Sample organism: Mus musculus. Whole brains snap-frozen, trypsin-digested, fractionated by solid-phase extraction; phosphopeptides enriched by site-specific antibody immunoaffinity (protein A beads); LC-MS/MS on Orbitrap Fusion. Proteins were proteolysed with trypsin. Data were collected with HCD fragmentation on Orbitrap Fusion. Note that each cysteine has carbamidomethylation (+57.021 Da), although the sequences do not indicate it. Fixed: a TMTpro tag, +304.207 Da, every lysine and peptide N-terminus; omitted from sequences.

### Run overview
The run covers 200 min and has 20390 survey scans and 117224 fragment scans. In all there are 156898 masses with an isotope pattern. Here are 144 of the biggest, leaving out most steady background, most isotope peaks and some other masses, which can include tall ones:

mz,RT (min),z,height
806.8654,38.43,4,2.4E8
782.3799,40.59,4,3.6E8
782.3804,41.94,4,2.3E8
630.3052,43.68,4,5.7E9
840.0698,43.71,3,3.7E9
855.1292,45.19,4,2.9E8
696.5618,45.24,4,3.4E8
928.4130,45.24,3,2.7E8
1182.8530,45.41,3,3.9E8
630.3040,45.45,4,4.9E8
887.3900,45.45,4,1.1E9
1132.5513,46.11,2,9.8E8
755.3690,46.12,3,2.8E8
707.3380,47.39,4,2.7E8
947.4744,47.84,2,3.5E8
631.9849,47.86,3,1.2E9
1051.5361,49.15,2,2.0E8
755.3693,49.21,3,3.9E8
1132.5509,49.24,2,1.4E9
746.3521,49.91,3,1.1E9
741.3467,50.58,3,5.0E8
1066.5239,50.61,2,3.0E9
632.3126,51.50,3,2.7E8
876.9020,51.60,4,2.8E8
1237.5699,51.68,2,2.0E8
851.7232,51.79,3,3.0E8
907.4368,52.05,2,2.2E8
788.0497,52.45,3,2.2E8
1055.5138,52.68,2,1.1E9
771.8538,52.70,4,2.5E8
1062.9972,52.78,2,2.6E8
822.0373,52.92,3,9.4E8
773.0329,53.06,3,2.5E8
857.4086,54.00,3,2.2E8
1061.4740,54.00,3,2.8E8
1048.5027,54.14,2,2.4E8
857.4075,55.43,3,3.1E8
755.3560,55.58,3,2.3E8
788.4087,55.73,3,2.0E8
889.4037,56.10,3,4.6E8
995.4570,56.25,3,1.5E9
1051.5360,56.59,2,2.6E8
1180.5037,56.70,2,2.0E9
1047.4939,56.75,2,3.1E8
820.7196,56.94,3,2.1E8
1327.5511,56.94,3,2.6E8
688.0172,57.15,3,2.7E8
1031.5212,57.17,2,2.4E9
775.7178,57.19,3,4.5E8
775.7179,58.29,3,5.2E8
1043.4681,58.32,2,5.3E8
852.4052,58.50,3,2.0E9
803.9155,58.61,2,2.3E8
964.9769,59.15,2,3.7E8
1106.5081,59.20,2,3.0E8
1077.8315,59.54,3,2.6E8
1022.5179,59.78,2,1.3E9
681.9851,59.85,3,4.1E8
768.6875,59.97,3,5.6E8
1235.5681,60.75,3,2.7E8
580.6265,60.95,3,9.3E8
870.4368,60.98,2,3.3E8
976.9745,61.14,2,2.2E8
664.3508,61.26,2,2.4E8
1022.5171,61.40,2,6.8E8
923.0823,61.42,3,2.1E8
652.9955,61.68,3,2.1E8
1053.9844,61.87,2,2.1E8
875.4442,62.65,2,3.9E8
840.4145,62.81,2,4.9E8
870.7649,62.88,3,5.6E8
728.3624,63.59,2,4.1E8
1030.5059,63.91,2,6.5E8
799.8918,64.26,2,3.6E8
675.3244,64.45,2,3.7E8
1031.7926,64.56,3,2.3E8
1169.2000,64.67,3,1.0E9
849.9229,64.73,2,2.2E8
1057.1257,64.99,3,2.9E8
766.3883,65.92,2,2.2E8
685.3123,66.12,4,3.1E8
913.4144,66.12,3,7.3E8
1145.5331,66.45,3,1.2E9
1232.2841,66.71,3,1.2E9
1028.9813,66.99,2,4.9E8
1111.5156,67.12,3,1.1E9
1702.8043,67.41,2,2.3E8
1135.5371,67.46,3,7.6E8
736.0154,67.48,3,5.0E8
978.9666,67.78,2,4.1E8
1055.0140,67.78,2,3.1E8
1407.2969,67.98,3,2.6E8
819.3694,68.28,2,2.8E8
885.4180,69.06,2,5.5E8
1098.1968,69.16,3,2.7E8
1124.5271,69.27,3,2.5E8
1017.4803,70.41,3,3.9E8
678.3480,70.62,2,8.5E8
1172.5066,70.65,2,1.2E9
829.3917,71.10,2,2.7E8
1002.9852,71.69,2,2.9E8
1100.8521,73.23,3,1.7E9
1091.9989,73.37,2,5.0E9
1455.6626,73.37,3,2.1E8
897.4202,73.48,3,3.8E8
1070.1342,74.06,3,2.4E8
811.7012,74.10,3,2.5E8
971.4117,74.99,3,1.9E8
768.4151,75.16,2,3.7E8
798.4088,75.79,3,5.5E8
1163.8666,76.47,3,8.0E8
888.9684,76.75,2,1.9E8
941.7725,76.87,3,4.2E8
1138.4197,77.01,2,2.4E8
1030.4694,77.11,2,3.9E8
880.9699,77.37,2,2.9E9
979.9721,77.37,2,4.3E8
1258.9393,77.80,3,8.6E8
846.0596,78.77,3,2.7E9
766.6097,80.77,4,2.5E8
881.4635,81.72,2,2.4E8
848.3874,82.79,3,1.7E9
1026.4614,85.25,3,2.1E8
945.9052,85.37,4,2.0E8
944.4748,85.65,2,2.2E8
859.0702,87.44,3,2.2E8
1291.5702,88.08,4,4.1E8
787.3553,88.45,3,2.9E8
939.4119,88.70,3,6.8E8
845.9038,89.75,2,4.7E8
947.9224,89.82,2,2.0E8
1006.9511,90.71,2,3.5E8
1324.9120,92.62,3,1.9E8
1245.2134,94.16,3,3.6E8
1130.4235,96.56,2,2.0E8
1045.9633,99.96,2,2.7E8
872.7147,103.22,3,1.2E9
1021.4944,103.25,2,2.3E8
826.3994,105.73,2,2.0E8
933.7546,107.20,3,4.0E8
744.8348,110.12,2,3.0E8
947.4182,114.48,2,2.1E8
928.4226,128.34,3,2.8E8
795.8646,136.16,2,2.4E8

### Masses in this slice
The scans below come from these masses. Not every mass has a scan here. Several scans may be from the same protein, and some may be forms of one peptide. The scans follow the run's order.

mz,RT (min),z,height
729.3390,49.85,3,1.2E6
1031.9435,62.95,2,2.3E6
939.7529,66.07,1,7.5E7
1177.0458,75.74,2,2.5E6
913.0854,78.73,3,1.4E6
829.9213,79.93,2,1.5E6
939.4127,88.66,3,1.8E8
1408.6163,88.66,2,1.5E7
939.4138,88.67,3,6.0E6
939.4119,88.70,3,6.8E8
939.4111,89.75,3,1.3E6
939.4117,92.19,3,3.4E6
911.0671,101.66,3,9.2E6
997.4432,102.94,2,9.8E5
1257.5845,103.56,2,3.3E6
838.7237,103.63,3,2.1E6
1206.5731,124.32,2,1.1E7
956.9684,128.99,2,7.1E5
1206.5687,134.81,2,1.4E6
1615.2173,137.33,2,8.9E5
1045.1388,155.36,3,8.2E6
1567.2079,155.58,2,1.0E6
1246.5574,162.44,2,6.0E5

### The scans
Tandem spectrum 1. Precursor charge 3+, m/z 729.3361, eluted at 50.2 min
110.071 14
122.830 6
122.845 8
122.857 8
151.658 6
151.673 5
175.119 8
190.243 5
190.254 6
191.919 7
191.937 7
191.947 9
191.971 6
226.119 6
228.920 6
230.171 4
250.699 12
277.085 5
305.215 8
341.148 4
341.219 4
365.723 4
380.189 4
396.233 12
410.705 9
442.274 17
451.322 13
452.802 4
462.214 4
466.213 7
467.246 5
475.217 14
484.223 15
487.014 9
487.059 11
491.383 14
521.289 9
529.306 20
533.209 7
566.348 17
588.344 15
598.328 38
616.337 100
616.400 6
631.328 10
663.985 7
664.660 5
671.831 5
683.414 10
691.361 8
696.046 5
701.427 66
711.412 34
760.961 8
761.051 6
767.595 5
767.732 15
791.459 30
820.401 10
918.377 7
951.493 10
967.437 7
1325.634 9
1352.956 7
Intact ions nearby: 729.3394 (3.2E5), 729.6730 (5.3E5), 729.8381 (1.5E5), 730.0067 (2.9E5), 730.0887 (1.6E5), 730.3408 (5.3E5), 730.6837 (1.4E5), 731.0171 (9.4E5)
Peak assignments: 451.322 is y1 +K, 566.348 is y2 +D, 791.459 is y4 +PQ, 396.233 is y4(2+), 951.493 is y5 +C, 521.289 is b2 +SE, 918.377 is b5 +S[Phospho]TE, 467.246 is y5-H2O(2+), 691.361 is b4-H3PO4, 820.401 is b5-H3PO4, 967.437 is b6-H3PO4, 305.215 is whole tag
Rank 1: SES[Phospho]TEM[Oxidation]VACPQDK
ID confidence: moderate
Not ruled out: SEST[Phospho]EM[Oxidation]VACPQDK (very low)
Too few site-determining ions to place the modification firmly.

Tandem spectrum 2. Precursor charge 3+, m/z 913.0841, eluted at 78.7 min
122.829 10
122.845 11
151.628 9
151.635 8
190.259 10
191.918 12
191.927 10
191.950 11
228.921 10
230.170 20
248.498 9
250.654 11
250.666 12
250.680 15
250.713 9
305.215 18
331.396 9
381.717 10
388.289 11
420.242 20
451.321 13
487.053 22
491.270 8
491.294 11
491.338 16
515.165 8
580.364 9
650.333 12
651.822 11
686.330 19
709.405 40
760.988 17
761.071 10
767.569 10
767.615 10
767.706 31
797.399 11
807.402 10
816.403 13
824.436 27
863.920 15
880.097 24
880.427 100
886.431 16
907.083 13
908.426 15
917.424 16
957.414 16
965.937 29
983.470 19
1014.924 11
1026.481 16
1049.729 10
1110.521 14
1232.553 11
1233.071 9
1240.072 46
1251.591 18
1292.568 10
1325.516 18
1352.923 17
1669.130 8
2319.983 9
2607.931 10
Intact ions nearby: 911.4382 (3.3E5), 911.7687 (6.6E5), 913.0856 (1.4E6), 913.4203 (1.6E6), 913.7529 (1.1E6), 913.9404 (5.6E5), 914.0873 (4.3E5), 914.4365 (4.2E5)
Peak assignments: 451.321 is y1 +K, 580.364 is y2 +E, 709.405 is y3 +E, 824.436 is y4 +N[Deamidated], 420.242 is b1 +D, 650.333 is b3 +ET, 797.399 is b4 +F, 983.470 is b6 +GE, 651.822 is b8(2+) +YR, 816.403 is b11(2+) +SLE, 957.414 is b13(2+) +S[Phospho]D, 1014.924 is b14(2+) +N[Deamidated], 807.402 is y4-NH3, 1110.521 is y16-H3PO4(2+), 686.330 is b9-H2O(2+), 908.426 is b13-H3PO4(2+), 965.937 is b14-H3PO4(2+), 880.427 is p-H3PO4(3+), 907.083 is p-H2O(3+), 305.215 is whole tag
Rank 1: DETFGEYRSLES[Phospho]DN[Deamidated]EEK
ID confidence: high

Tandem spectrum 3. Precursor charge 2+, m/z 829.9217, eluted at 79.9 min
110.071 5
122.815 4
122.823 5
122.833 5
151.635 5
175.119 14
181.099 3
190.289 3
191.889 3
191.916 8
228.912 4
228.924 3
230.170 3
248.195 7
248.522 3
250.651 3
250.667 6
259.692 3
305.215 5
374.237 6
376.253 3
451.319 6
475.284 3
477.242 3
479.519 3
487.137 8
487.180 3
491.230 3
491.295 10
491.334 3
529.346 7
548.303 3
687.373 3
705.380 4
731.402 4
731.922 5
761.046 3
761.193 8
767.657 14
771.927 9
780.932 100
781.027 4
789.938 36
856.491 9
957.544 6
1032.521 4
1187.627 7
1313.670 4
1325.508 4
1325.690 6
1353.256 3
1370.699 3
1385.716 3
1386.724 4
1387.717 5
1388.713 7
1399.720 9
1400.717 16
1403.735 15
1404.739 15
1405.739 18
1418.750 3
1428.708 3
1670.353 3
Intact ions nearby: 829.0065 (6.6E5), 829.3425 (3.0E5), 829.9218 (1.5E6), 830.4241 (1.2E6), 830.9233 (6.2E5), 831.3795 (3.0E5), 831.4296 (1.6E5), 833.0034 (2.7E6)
Peak assignments: 175.119 is y1 +R, 529.346 is y4 +QLL, 856.491 is y7 +PTE, 957.544 is y8 +T, 1187.627 is y10 +TE, 475.284 is b2-H3PO4, 705.380 is b4-H3PO4, 1032.521 is b7-H3PO4, 780.932 is p-H3PO4(2+), 305.215 is whole tag
Rank 1: S[Phospho]TETPTEQLLR
ID confidence: high

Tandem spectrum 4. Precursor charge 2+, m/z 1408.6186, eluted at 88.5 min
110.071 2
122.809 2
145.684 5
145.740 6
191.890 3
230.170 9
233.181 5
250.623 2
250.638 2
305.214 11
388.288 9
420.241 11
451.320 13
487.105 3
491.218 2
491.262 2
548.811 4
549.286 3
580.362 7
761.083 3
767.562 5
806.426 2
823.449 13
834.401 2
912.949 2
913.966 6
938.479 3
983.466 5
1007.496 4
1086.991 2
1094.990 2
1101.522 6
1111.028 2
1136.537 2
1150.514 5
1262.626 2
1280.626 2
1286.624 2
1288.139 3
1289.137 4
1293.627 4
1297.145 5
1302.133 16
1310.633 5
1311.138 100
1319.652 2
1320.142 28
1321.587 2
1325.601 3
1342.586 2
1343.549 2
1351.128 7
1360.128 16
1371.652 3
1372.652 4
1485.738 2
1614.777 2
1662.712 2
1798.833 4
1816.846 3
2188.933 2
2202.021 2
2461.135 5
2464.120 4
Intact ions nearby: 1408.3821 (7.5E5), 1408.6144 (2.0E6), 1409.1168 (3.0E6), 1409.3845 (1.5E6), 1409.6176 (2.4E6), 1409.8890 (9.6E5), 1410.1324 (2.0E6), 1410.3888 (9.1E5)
Against scan 2, this peptide measures about 78.99 Da heavier. The peaks in common include that scan's b1, b6, y1 and y2.
Peak assignments: 451.320 is y1 +K, 580.362 is y2 +E, 823.449 is y4 +NE, 938.479 is y5 +D, 420.241 is b1 +D, 549.286 is b2 +E, 983.466 is b6, 806.426 is y4-NH3, 1007.496 is y6-H3PO4, 1136.537 is y7-H3PO4, 1371.652 is b9-H3PO4, 305.214 is whole tag, 1372.652 is b9-H3PO4+i
Rank 1: DETFGEYRS[Phospho]LES[Phospho]DNEEK
ID confidence: high
Not ruled out: DETFGEY[Phospho]RSLES[Phospho]DNEEK (very low)
Too few site-determining ions to place the modification firmly.

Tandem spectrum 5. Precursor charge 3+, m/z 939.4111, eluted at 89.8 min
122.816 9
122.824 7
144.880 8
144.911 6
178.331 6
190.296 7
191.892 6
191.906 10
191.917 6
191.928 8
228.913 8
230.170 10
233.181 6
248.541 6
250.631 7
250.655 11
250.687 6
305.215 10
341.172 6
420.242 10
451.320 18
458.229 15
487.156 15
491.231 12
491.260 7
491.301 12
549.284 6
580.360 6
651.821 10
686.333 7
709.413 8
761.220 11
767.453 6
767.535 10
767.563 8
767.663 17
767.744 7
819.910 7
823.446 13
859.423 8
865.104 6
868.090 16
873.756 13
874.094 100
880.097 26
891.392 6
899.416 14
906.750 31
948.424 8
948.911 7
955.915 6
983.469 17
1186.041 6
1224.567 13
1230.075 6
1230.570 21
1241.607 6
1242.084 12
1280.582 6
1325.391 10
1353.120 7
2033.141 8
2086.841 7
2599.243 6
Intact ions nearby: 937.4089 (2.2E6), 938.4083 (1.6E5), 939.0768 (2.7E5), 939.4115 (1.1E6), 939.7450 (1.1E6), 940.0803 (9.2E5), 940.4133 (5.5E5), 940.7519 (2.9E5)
The same neutral mass as scan 4, at another charge. The peaks in common include scan 4's b1, b2, b6, y1, y2 and y4.
Peak assignments: 451.320 is y1 +K, 580.360 is y2 +E, 709.413 is y3 +E, 823.446 is y4 +N, 420.242 is b1 +D, 549.284 is b2 +E, 983.469 is b6, 651.821 is b8(2+) +YR, 686.333 is b9-H3PO4(2+), 948.424 is b13-H3PO4(2+), 906.750 is p-H3PO4(3+), 305.215 is whole tag
Rank 1: DETFGEYRS[Phospho]LES[Phospho]DNEEK
ID confidence: very high

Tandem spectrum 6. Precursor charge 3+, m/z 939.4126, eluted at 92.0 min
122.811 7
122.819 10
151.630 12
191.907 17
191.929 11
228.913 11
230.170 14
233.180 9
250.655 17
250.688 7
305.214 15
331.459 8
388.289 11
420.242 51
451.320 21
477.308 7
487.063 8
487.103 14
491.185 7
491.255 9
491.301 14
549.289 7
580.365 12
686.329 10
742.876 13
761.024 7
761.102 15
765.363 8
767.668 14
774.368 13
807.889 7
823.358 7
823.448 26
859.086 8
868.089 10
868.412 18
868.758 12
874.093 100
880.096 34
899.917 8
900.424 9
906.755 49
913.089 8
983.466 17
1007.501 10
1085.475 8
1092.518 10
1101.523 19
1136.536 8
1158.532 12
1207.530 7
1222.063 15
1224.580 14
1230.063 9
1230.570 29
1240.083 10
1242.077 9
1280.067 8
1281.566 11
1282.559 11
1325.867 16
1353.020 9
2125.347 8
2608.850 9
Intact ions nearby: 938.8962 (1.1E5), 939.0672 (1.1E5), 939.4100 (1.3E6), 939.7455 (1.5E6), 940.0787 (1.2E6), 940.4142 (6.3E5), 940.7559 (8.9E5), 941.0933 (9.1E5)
The same precursor as scan 5, but 2 min later. Shared peaks include that scan's b1, b2, b6, y1, y2 and y4.
Peak assignments: 451.320 is y1 +K, 580.365 is y2 +E, 823.448 is y4 +NE, 420.242 is b1 +D, 549.289 is b2 +E, 983.466 is b6, 1007.501 is y6-H3PO4, 1136.536 is y7-H3PO4, 686.329 is b9-H3PO4(2+), 742.876 is b10-H3PO4(2+), 906.755 is p-H3PO4(3+), 305.214 is whole tag
Rank 1: DETFGEYRS[Phospho]LES[Phospho]DNEEK
ID confidence: very high

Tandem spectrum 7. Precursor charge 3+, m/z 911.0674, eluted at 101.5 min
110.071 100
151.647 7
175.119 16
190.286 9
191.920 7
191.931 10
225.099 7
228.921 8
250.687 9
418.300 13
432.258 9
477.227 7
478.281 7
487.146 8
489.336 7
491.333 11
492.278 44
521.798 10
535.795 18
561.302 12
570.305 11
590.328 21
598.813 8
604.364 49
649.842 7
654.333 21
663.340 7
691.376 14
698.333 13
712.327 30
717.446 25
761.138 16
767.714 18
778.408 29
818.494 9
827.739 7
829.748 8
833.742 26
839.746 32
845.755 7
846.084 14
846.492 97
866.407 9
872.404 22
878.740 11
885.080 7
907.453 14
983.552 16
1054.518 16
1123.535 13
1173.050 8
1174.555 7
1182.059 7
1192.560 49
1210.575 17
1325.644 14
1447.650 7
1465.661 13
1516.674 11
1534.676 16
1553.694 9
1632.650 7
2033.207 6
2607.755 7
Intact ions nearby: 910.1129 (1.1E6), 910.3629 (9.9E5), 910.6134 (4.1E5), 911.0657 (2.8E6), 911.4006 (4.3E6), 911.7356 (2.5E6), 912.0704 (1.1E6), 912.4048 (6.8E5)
Peak assignments: 175.119 is y1 +R, 432.258 is y4 +GLS, 590.328 is y6 +GT, 691.376 is y7 +T, 778.408 is y8 +S, 907.453 is y9 +E, 1054.518 is y10 +F, 418.300 is b1 +L, 489.336 is b2 +A, 604.364 is b3 +D, 717.446 is b4 +L, 846.492 is b5 +E, 983.552 is b6 +H, 492.278 is b6(2+), 535.795 is b7(2+) +S, 712.327 is b10(2+) +S[Phospho]GE, 1123.535 is y11-H3PO4, 1210.575 is y12-H3PO4, 570.305 is b8-H3PO4(2+), 598.813 is b9-H3PO4(2+), 663.340 is b10-H3PO4(2+), 818.494 is a5, 225.099 is internal-HS, 110.071 is H immonium
Rank 1: LADLEHSS[Phospho]GESS[Phospho]FESTGTGLSR
ID confidence: high
Not ruled out: LADLEHS[Phospho]SGESS[Phospho]FESTGTGLSR (very low)
Too few site-determining ions to place the modification firmly.

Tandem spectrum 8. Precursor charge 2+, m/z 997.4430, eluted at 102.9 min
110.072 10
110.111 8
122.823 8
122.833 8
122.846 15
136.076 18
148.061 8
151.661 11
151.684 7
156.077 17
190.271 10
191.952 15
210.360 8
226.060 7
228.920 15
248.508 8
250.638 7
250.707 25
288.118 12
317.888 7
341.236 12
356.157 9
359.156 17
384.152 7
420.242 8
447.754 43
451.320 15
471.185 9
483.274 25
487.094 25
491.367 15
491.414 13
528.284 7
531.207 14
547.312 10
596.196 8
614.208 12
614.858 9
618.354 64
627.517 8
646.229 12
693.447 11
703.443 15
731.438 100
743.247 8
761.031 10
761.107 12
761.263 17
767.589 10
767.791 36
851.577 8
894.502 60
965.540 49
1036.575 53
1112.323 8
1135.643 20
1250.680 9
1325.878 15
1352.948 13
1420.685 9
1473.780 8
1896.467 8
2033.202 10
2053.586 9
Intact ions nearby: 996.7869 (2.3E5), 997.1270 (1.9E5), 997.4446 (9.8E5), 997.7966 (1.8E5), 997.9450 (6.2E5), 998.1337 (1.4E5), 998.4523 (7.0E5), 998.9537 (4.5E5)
Peak assignments: 148.061 is y1 +E, 547.312 is b2 +NQ, 618.354 is b3 +A, 731.438 is b4 +I, 894.502 is b5 +Y, 965.540 is b6 +A, 1036.575 is b7 +A, 1135.643 is b8 +V, 1250.680 is b9 +D, 288.118 is y3-H3PO4, 359.156 is y4-H3PO4, 531.207 is y6-H3PO4, 646.229 is y7-H3PO4, 761.263 is y8-H3PO4, 703.443 is a4, 136.076 is Y immonium
Rank 1: NQAIYAAVDDGDAS[Phospho]AE
ID confidence: very high

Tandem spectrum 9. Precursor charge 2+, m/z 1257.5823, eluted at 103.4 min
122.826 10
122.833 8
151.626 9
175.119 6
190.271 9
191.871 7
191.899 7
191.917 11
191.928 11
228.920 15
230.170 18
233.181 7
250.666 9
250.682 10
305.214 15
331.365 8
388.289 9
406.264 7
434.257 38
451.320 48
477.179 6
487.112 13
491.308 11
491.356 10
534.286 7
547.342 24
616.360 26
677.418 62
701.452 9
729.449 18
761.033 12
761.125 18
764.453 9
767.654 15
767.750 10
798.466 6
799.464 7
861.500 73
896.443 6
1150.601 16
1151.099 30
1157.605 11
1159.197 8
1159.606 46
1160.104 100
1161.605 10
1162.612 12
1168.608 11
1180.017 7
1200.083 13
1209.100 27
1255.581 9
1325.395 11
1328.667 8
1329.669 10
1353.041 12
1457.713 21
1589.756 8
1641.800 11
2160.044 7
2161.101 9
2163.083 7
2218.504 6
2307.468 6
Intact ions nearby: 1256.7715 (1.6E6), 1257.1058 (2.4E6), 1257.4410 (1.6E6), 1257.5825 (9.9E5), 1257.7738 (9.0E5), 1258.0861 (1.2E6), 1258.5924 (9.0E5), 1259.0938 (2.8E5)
Peak assignments: 451.320 is y1 +K, 677.418 is y3 +PE, 764.453 is y4 +S, 861.500 is y5 +P, 1161.605 is y8 +GNE, 434.257 is b1 +E, 547.342 is b2 +L, 1589.756 is y12-H3PO4, 616.360 is b3-H3PO4, 729.449 is b4-H3PO4, 896.443 is b5-H3PO4, 1255.581 is b8-H3PO4, 406.264 is a1, 305.214 is whole tag, 1162.612 is y8+i
Rank 1: ELS[Phospho]LS[Phospho]TEEGNEPSPEK
ID confidence: moderate
Not ruled out: ELS[Phospho]LST[Phospho]EEGNEPSPEK (very low)
Too few site-determining ions to place the modification firmly.

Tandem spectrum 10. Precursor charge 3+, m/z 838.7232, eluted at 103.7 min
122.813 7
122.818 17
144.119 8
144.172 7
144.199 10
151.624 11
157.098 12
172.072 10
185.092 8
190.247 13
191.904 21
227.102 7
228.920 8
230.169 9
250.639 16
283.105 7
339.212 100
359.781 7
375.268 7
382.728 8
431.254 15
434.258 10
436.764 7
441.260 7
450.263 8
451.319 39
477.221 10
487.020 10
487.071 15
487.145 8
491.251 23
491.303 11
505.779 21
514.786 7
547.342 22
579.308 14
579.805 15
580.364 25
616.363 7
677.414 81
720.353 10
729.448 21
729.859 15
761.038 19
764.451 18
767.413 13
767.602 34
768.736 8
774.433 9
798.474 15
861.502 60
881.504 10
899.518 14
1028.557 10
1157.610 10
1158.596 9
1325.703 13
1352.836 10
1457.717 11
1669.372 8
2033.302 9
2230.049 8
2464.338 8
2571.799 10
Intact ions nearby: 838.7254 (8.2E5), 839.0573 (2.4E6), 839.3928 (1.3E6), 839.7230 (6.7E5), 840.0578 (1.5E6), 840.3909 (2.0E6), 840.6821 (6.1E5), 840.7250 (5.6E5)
Peak assignments: 451.319 is y1 +K, 580.364 is y2 +E, 677.414 is y3 +P, 339.212 is y3(2+), 764.451 is y4 +S, 382.728 is y4(2+), 861.502 is y5 +P, 431.254 is y5(2+), 434.258 is b1 +E, 547.342 is b2 +L, 616.363 is b3-H3PO4, 729.448 is b4-H3PO4, 157.098 is internal-PS-CO, 172.072 is internal-GN, 185.092 is internal-PS, 227.102 is internal-EP
Rank 1: ELS[Phospho]LS[Phospho]TEEGNEPSPEK
ID confidence: low
Not ruled out: ELS[Phospho]LST[Phospho]EEGNEPSPEK (very low); ELSLS[Phospho]T[Phospho]EEGNEPSPEK (very low)
Too few site-determining ions to place the modification firmly.

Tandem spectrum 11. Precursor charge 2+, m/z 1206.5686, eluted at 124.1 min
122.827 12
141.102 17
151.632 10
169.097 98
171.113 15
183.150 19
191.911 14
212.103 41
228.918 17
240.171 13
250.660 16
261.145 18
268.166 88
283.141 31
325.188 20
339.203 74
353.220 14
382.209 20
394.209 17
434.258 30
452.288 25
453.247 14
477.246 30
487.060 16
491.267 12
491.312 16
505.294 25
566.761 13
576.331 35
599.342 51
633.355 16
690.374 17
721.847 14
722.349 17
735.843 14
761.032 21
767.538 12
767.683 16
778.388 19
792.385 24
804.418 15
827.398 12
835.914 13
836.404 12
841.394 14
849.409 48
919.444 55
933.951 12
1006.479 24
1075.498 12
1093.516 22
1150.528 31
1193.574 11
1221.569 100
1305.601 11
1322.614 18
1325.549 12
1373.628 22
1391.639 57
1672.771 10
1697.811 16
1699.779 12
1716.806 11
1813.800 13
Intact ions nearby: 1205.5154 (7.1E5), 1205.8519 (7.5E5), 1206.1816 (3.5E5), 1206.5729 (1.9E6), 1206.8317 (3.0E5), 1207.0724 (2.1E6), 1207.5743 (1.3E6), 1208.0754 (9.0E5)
Peak assignments: 261.145 is y2 +LE, 599.342 is y6, 434.258 is b1 +E, 505.294 is b2 +A, 576.331 is b3 +A, 633.355 is b4 +G, 690.374 is b5 +G, 804.418 is b6 +N, 919.444 is b7 +D, 1006.479 is b8 +S, 1093.516 is b9 +S, 1150.528 is b10 +G, 1221.569 is b11 +A, 1322.614 is b12 +T, 1813.800 is b16, 1075.498 is b9-H2O, 1305.601 is b12-NH3, 1391.639 is b13-H3PO4, 1193.574 is a11, 268.166 is internal-PAV, 283.141 is internal-NPA, 325.188 is internal-PIN, 339.203 is internal-PAVA, 382.209 is internal-NPAV, 452.288 is internal-PAVAL
Rank 1: EAAGGNDSSGATS[Phospho]PINPAVALE
ID confidence: very high

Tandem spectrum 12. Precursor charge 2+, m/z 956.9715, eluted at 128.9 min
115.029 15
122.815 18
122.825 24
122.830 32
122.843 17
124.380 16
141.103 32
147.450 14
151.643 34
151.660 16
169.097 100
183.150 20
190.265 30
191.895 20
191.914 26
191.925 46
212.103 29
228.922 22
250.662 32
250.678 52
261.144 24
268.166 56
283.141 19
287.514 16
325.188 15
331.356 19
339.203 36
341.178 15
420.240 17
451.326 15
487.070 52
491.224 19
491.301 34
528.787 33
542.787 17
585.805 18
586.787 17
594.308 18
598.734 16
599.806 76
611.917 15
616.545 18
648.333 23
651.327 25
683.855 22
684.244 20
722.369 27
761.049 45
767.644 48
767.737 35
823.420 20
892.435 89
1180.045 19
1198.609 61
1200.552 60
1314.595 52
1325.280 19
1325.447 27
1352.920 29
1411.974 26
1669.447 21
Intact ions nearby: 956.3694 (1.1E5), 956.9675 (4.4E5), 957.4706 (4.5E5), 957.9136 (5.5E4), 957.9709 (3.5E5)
Relative to scan 11, the neutral mass is about 499.19 Da lighter. The peaks in common include scan 11's y2. Moved by the same mass: that scan's b7 to 420.240 (b1 here), b9 to 594.308 (b3 here), b10 to 651.327 (b4 here), b11 to 722.369 (b5 here), b12 to 823.420 (b6 here).
Peak assignments: 261.144 is y2 +LE, 420.240 is b1 +D, 594.308 is b3 +SS, 651.327 is b4 +G, 722.369 is b5 +A, 823.420 is b6 +T, 1200.552 is b9 +S[Phospho]PI, 1314.595 is b10 +N, 892.435 is b7-H3PO4
Rank 1: DSSGATS[Phospho]PINPAVALE
ID confidence: very high

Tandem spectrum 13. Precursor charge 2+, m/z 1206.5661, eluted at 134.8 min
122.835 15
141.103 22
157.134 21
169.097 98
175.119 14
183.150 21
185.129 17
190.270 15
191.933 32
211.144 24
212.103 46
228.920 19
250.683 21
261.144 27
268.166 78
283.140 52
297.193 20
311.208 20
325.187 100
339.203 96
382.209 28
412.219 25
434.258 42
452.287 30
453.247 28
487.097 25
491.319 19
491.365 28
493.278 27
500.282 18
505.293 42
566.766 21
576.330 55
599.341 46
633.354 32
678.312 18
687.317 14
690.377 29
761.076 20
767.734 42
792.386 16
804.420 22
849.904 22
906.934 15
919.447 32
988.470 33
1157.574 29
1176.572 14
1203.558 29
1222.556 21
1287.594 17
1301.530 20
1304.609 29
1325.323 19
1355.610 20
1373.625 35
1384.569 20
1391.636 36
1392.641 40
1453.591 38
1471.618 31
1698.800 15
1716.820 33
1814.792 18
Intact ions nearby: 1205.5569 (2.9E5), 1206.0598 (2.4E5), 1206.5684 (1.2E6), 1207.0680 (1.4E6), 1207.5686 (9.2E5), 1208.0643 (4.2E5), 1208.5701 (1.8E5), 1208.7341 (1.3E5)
Same precursor as scan 11, but 11 min later. A modification may sit on another residue here, which would move the fragments between the two sites. The peaks in common include that scan's b2, b3, b4, b5, b6, b7, y2 and y6.
Peak assignments: 261.144 is y2 +LE, 599.341 is y6, 434.258 is b1 +E, 505.293 is b2 +A, 576.330 is b3 +A, 633.354 is b4 +G, 690.377 is b5 +G, 804.420 is b6 +N, 919.447 is b7 +D, 1301.530 is b11, 988.470 is b8-H3PO4, 1203.558 is b11-H3PO4, 1304.609 is b12-H3PO4, 1384.569 is b12-H2O, 1391.636 is b13-H3PO4, 1471.618 is b13-H2O, 1157.574 is p-H3PO4(2+), 268.166 is internal-PAV, 283.140 is internal-NPA, 325.187 is internal-PIN, 339.203 is internal-PAVA, 382.209 is internal-NPAV, 412.219 is internal-SPIN, 452.287 is internal-PAVAL, 493.278 is internal-PINPA, 1392.641 is b13-H3PO4+i
Rank 1: EAAGGNDS[Phospho]SGATSPINPAVALE
ID confidence: moderate
Not ruled out: EAAGGNDSS[Phospho]GATSPINPAVALE (very low)
Too few site-determining ions to place the modification firmly.

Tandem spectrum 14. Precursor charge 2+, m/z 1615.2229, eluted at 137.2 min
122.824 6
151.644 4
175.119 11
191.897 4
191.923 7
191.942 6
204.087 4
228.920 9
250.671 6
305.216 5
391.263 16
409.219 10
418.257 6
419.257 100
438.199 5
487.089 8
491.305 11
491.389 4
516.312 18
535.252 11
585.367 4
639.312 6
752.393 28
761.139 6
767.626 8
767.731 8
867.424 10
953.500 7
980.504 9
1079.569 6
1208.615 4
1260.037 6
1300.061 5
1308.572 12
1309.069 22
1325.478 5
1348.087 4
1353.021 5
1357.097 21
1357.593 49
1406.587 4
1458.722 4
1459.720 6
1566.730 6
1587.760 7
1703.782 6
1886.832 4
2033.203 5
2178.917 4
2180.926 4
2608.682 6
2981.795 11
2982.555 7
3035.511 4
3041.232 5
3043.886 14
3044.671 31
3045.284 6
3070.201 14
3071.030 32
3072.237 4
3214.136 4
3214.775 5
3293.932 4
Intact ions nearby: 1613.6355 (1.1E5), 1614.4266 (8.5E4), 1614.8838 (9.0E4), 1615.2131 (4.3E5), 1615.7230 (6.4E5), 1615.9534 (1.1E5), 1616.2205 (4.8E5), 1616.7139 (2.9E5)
Peak assignments: 175.119 is y1 +R, 409.219 is y3 +YA, 639.312 is y5 +TE, 752.393 is y6 +L, 867.424 is y7 +D, 980.504 is y8 +L, 1079.569 is y9 +V, 1208.615 is y10 +E, 1458.722 is y12 +SY, 1587.760 is y13 +E, 419.257 is b1 +N, 516.312 is b2 +P, 953.500 is b6, 1886.832 is y16-H3PO4, 2178.917 is y18-H3PO4, 1260.037 is y21-H3PO4(2+), 1308.572 is y22-H3PO4(2+), 1357.097 is y23-H3PO4(2+), 391.263 is a1, 585.367 is a3, 438.199 is internal-PPQD, 535.252 is internal-PPPQD, 305.216 is whole tag, 1309.069 is y22-H3PO4(2+)+i, 1357.593 is y23-H3PO4(2+)+i, 1459.720 is y12+i
Rank 1: NPPPQDYES[Phospho]DDESYEVLDLTEYAR
ID confidence: high

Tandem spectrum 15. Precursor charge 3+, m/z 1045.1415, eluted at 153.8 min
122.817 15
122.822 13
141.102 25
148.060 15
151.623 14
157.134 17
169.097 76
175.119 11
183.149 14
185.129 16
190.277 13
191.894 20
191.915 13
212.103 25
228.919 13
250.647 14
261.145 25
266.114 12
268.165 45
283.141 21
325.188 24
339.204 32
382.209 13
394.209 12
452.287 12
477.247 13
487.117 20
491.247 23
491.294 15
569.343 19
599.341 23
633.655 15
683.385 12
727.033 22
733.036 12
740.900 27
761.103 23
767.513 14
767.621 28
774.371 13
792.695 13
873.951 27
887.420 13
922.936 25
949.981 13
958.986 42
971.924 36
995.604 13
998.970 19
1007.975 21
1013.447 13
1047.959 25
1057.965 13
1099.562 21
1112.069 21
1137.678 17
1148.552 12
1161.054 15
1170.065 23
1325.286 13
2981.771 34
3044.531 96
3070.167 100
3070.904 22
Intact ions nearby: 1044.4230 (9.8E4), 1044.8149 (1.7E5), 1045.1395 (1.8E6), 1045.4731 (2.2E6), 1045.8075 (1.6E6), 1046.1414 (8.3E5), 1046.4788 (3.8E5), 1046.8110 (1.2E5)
Peak assignments: 148.060 is y1 +E, 261.145 is y2 +L, 599.341 is y6, 995.604 is b3 +EKE, 1137.678 is b5 +AA, 569.343 is b5(2+), 683.385 is b8(2+) +GGN, 740.900 is b9(2+) +D, 971.924 is b13(2+), 887.420 is b12-H3PO4(2+), 922.936 is b13-H3PO4(2+), 1013.447 is b14-H2O(2+)
Rank 1: EKEAAGGNDS[Phospho]S[Phospho]GATS[Phospho]PINPAVALE
ID confidence: low
Not ruled out: EKEAAGGNDS[Phospho]S[Phospho]GAT[Phospho]SPINPAVALE (very low)
Too few site-determining ions to place the modification firmly.

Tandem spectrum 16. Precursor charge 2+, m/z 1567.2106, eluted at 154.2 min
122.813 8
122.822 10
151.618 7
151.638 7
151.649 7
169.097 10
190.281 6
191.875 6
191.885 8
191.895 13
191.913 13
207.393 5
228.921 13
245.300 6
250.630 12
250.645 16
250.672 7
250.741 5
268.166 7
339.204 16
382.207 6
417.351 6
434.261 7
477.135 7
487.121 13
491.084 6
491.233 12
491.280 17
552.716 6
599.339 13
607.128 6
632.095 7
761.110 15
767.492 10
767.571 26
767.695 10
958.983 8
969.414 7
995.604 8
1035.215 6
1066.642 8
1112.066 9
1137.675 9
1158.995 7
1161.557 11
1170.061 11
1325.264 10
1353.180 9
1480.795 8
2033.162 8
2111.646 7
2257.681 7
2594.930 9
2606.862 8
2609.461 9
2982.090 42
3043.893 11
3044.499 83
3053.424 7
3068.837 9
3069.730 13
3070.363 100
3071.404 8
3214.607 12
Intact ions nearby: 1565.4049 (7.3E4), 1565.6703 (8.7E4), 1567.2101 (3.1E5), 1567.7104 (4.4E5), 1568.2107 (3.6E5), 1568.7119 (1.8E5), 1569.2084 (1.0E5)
Peak assignments: 599.339 is y6, 434.261 is b1 +E, 995.604 is b3 +KE, 1066.642 is b4 +A, 1137.675 is b5 +A, 1480.795 is b9
Rank 1: EKEAAGGNDS[Phospho]S[Phospho]GATS[Phospho]PINPAVALE
ID confidence: low
Not ruled out: EKEAAGGNDS[Phospho]SGAT[Phospho]S[Phospho]PINPAVALE (very low); EKEAAGGNDSS[Phospho]GAT[Phospho]S[Phospho]PINPAVALE (very low); EKEAAGGNDS[Phospho]S[Phospho]GAT[Phospho]SPINPAVALE (very low)
Too few site-determining ions to place the modification firmly.

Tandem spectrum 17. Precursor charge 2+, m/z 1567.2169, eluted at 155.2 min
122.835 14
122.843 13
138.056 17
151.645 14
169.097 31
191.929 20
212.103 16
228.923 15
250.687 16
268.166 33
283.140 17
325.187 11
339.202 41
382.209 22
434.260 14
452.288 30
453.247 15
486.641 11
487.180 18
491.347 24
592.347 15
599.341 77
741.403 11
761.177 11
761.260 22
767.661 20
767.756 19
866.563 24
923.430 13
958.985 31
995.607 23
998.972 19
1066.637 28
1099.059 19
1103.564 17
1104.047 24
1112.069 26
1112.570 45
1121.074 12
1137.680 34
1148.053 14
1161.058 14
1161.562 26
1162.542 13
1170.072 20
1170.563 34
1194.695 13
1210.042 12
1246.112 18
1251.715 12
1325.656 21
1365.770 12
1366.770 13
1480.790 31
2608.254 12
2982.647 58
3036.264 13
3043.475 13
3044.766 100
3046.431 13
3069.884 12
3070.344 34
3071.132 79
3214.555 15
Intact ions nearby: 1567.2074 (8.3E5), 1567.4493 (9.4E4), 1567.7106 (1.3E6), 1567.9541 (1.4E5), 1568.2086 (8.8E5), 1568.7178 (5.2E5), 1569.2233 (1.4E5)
Peak assignments: 599.341 is y6, 434.260 is b1 +E, 866.563 is b2 +K, 995.607 is b3 +E, 1066.637 is b4 +A, 1137.680 is b5 +A, 1194.695 is b6 +G, 1251.715 is b7 +G, 1365.770 is b8 +N, 1480.790 is b9 +D, 1366.770 is b8+i
Rank 1: EKEAAGGNDS[Phospho]S[Phospho]GATS[Phospho]PINPAVALE
ID confidence: low
Not ruled out: EKEAAGGNDS[Phospho]SGAT[Phospho]S[Phospho]PINPAVALE (very low); EKEAAGGNDSS[Phospho]GAT[Phospho]S[Phospho]PINPAVALE (very low); EKEAAGGNDS[Phospho]S[Phospho]GAT[Phospho]SPINPAVALE (very low)
Too few site-determining ions to place the modification firmly.

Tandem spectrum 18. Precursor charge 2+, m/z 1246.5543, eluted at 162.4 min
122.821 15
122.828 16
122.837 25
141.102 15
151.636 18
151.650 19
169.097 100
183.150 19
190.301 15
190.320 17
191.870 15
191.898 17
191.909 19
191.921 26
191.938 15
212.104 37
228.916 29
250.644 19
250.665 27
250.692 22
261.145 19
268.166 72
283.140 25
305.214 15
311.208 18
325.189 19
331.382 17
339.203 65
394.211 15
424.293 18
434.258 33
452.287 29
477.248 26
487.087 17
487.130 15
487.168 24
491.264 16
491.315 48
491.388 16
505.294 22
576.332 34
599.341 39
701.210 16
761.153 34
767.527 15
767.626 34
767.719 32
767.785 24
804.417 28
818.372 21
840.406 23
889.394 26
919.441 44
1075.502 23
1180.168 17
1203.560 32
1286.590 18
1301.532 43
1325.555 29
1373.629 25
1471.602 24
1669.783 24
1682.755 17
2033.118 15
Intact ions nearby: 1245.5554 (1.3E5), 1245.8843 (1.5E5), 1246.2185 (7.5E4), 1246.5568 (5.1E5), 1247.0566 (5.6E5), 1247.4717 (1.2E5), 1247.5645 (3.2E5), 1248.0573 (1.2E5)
Against scan 11, this peptide measures about 79.97 Da heavier. Shared peaks include that scan's b1, b2, b3, b6, b7, y2 and y6. Shifted by that mass: that scan's b11 to 1301.532.
Peak assignments: 261.145 is y2 +LE, 599.341 is y6, 434.258 is b1 +E, 505.294 is b2 +A, 576.332 is b3 +A, 804.417 is b6 +GGN, 919.441 is b7 +D, 1301.532 is b11, 1075.502 is b9-H3PO4, 1203.560 is b11-H3PO4, 1471.602 is b13-H3PO4, 268.166 is internal-PAV, 283.140 is internal-NPA, 325.189 is internal-PIN, 339.203 is internal-PAVA, 452.287 is internal-PAVAL, 305.214 is whole tag
Rank 1: EAAGGNDS[Phospho]SGATS[Phospho]PINPAVALE
ID confidence: low
Not ruled out: EAAGGNDSS[Phospho]GATS[Phospho]PINPAVALE (very low)
Too few site-determining ions to place the modification firmly.

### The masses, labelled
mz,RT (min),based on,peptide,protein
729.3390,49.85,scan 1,SES[Phospho]TEM[Oxidation]VACPQDK (site uncertain),Hivep2
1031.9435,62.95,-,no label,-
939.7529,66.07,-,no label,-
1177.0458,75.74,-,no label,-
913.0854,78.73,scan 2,DETFGEYRSLES[Phospho]DN[Deamidated]EEK,L1cam
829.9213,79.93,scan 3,S[Phospho]TETPTEQLLR,Hivep2
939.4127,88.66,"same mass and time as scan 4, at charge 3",DETFGEYRS[Phospho]LES[Phospho]DNEEK (site uncertain),L1cam
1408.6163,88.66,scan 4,DETFGEYRS[Phospho]LES[Phospho]DNEEK (site uncertain),L1cam
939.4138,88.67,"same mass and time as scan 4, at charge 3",DETFGEYRS[Phospho]LES[Phospho]DNEEK (site uncertain),L1cam
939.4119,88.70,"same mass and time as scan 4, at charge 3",DETFGEYRS[Phospho]LES[Phospho]DNEEK (site uncertain),L1cam
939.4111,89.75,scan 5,DETFGEYRS[Phospho]LES[Phospho]DNEEK,L1cam
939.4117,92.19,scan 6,DETFGEYRS[Phospho]LES[Phospho]DNEEK,L1cam
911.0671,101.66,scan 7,LADLEHSS[Phospho]GESS[Phospho]FESTGTGLSR (site uncertain),Hivep2
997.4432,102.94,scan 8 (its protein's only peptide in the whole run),NQAIYAAVDDGDAS[Phospho]AE,Dbr1 (rests on one peptide)
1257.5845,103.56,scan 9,ELS[Phospho]LS[Phospho]TEEGNEPSPEK (site uncertain),Hivep2
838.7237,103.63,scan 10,ELS[Phospho]LS[Phospho]TEEGNEPSPEK (site uncertain),Hivep2
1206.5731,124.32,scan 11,EAAGGNDSSGATS[Phospho]PINPAVALE,L1cam
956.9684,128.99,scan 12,DSSGATS[Phospho]PINPAVALE,L1cam
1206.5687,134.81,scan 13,EAAGGNDS[Phospho]SGATSPINPAVALE (site uncertain),L1cam
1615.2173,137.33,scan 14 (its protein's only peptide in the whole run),NPPPQDYES[Phospho]DDESYEVLDLTEYAR,Fundc1 (rests on one peptide)
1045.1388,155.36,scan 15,EKEAAGGNDS[Phospho]S[Phospho]GATS[Phospho]PINPAVALE (site uncertain),L1cam
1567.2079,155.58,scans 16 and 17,EKEAAGGNDS[Phospho]S[Phospho]GATS[Phospho]PINPAVALE (site uncertain),L1cam
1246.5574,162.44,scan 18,EAAGGNDS[Phospho]SGATS[Phospho]PINPAVALE (site uncertain),L1cam

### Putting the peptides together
- Scans 1, 3, 7, 9 and 10: 4 peptides of Transcription factor HIVEP2 (Hivep2, Q3UHF7). These scans cover residues 809-821, 936-957, 1293-1303 and 2411-2426 of its 2430 residues.
- Scans 2, 4, 5, 6, 11, 12, 13, 15, 16, 17 and 18: 4 peptides of Neural cell adhesion molecule L1 (L1cam, P11627). These scans cover residues 1173-1189 and 1237-1260 of its 1260 residues.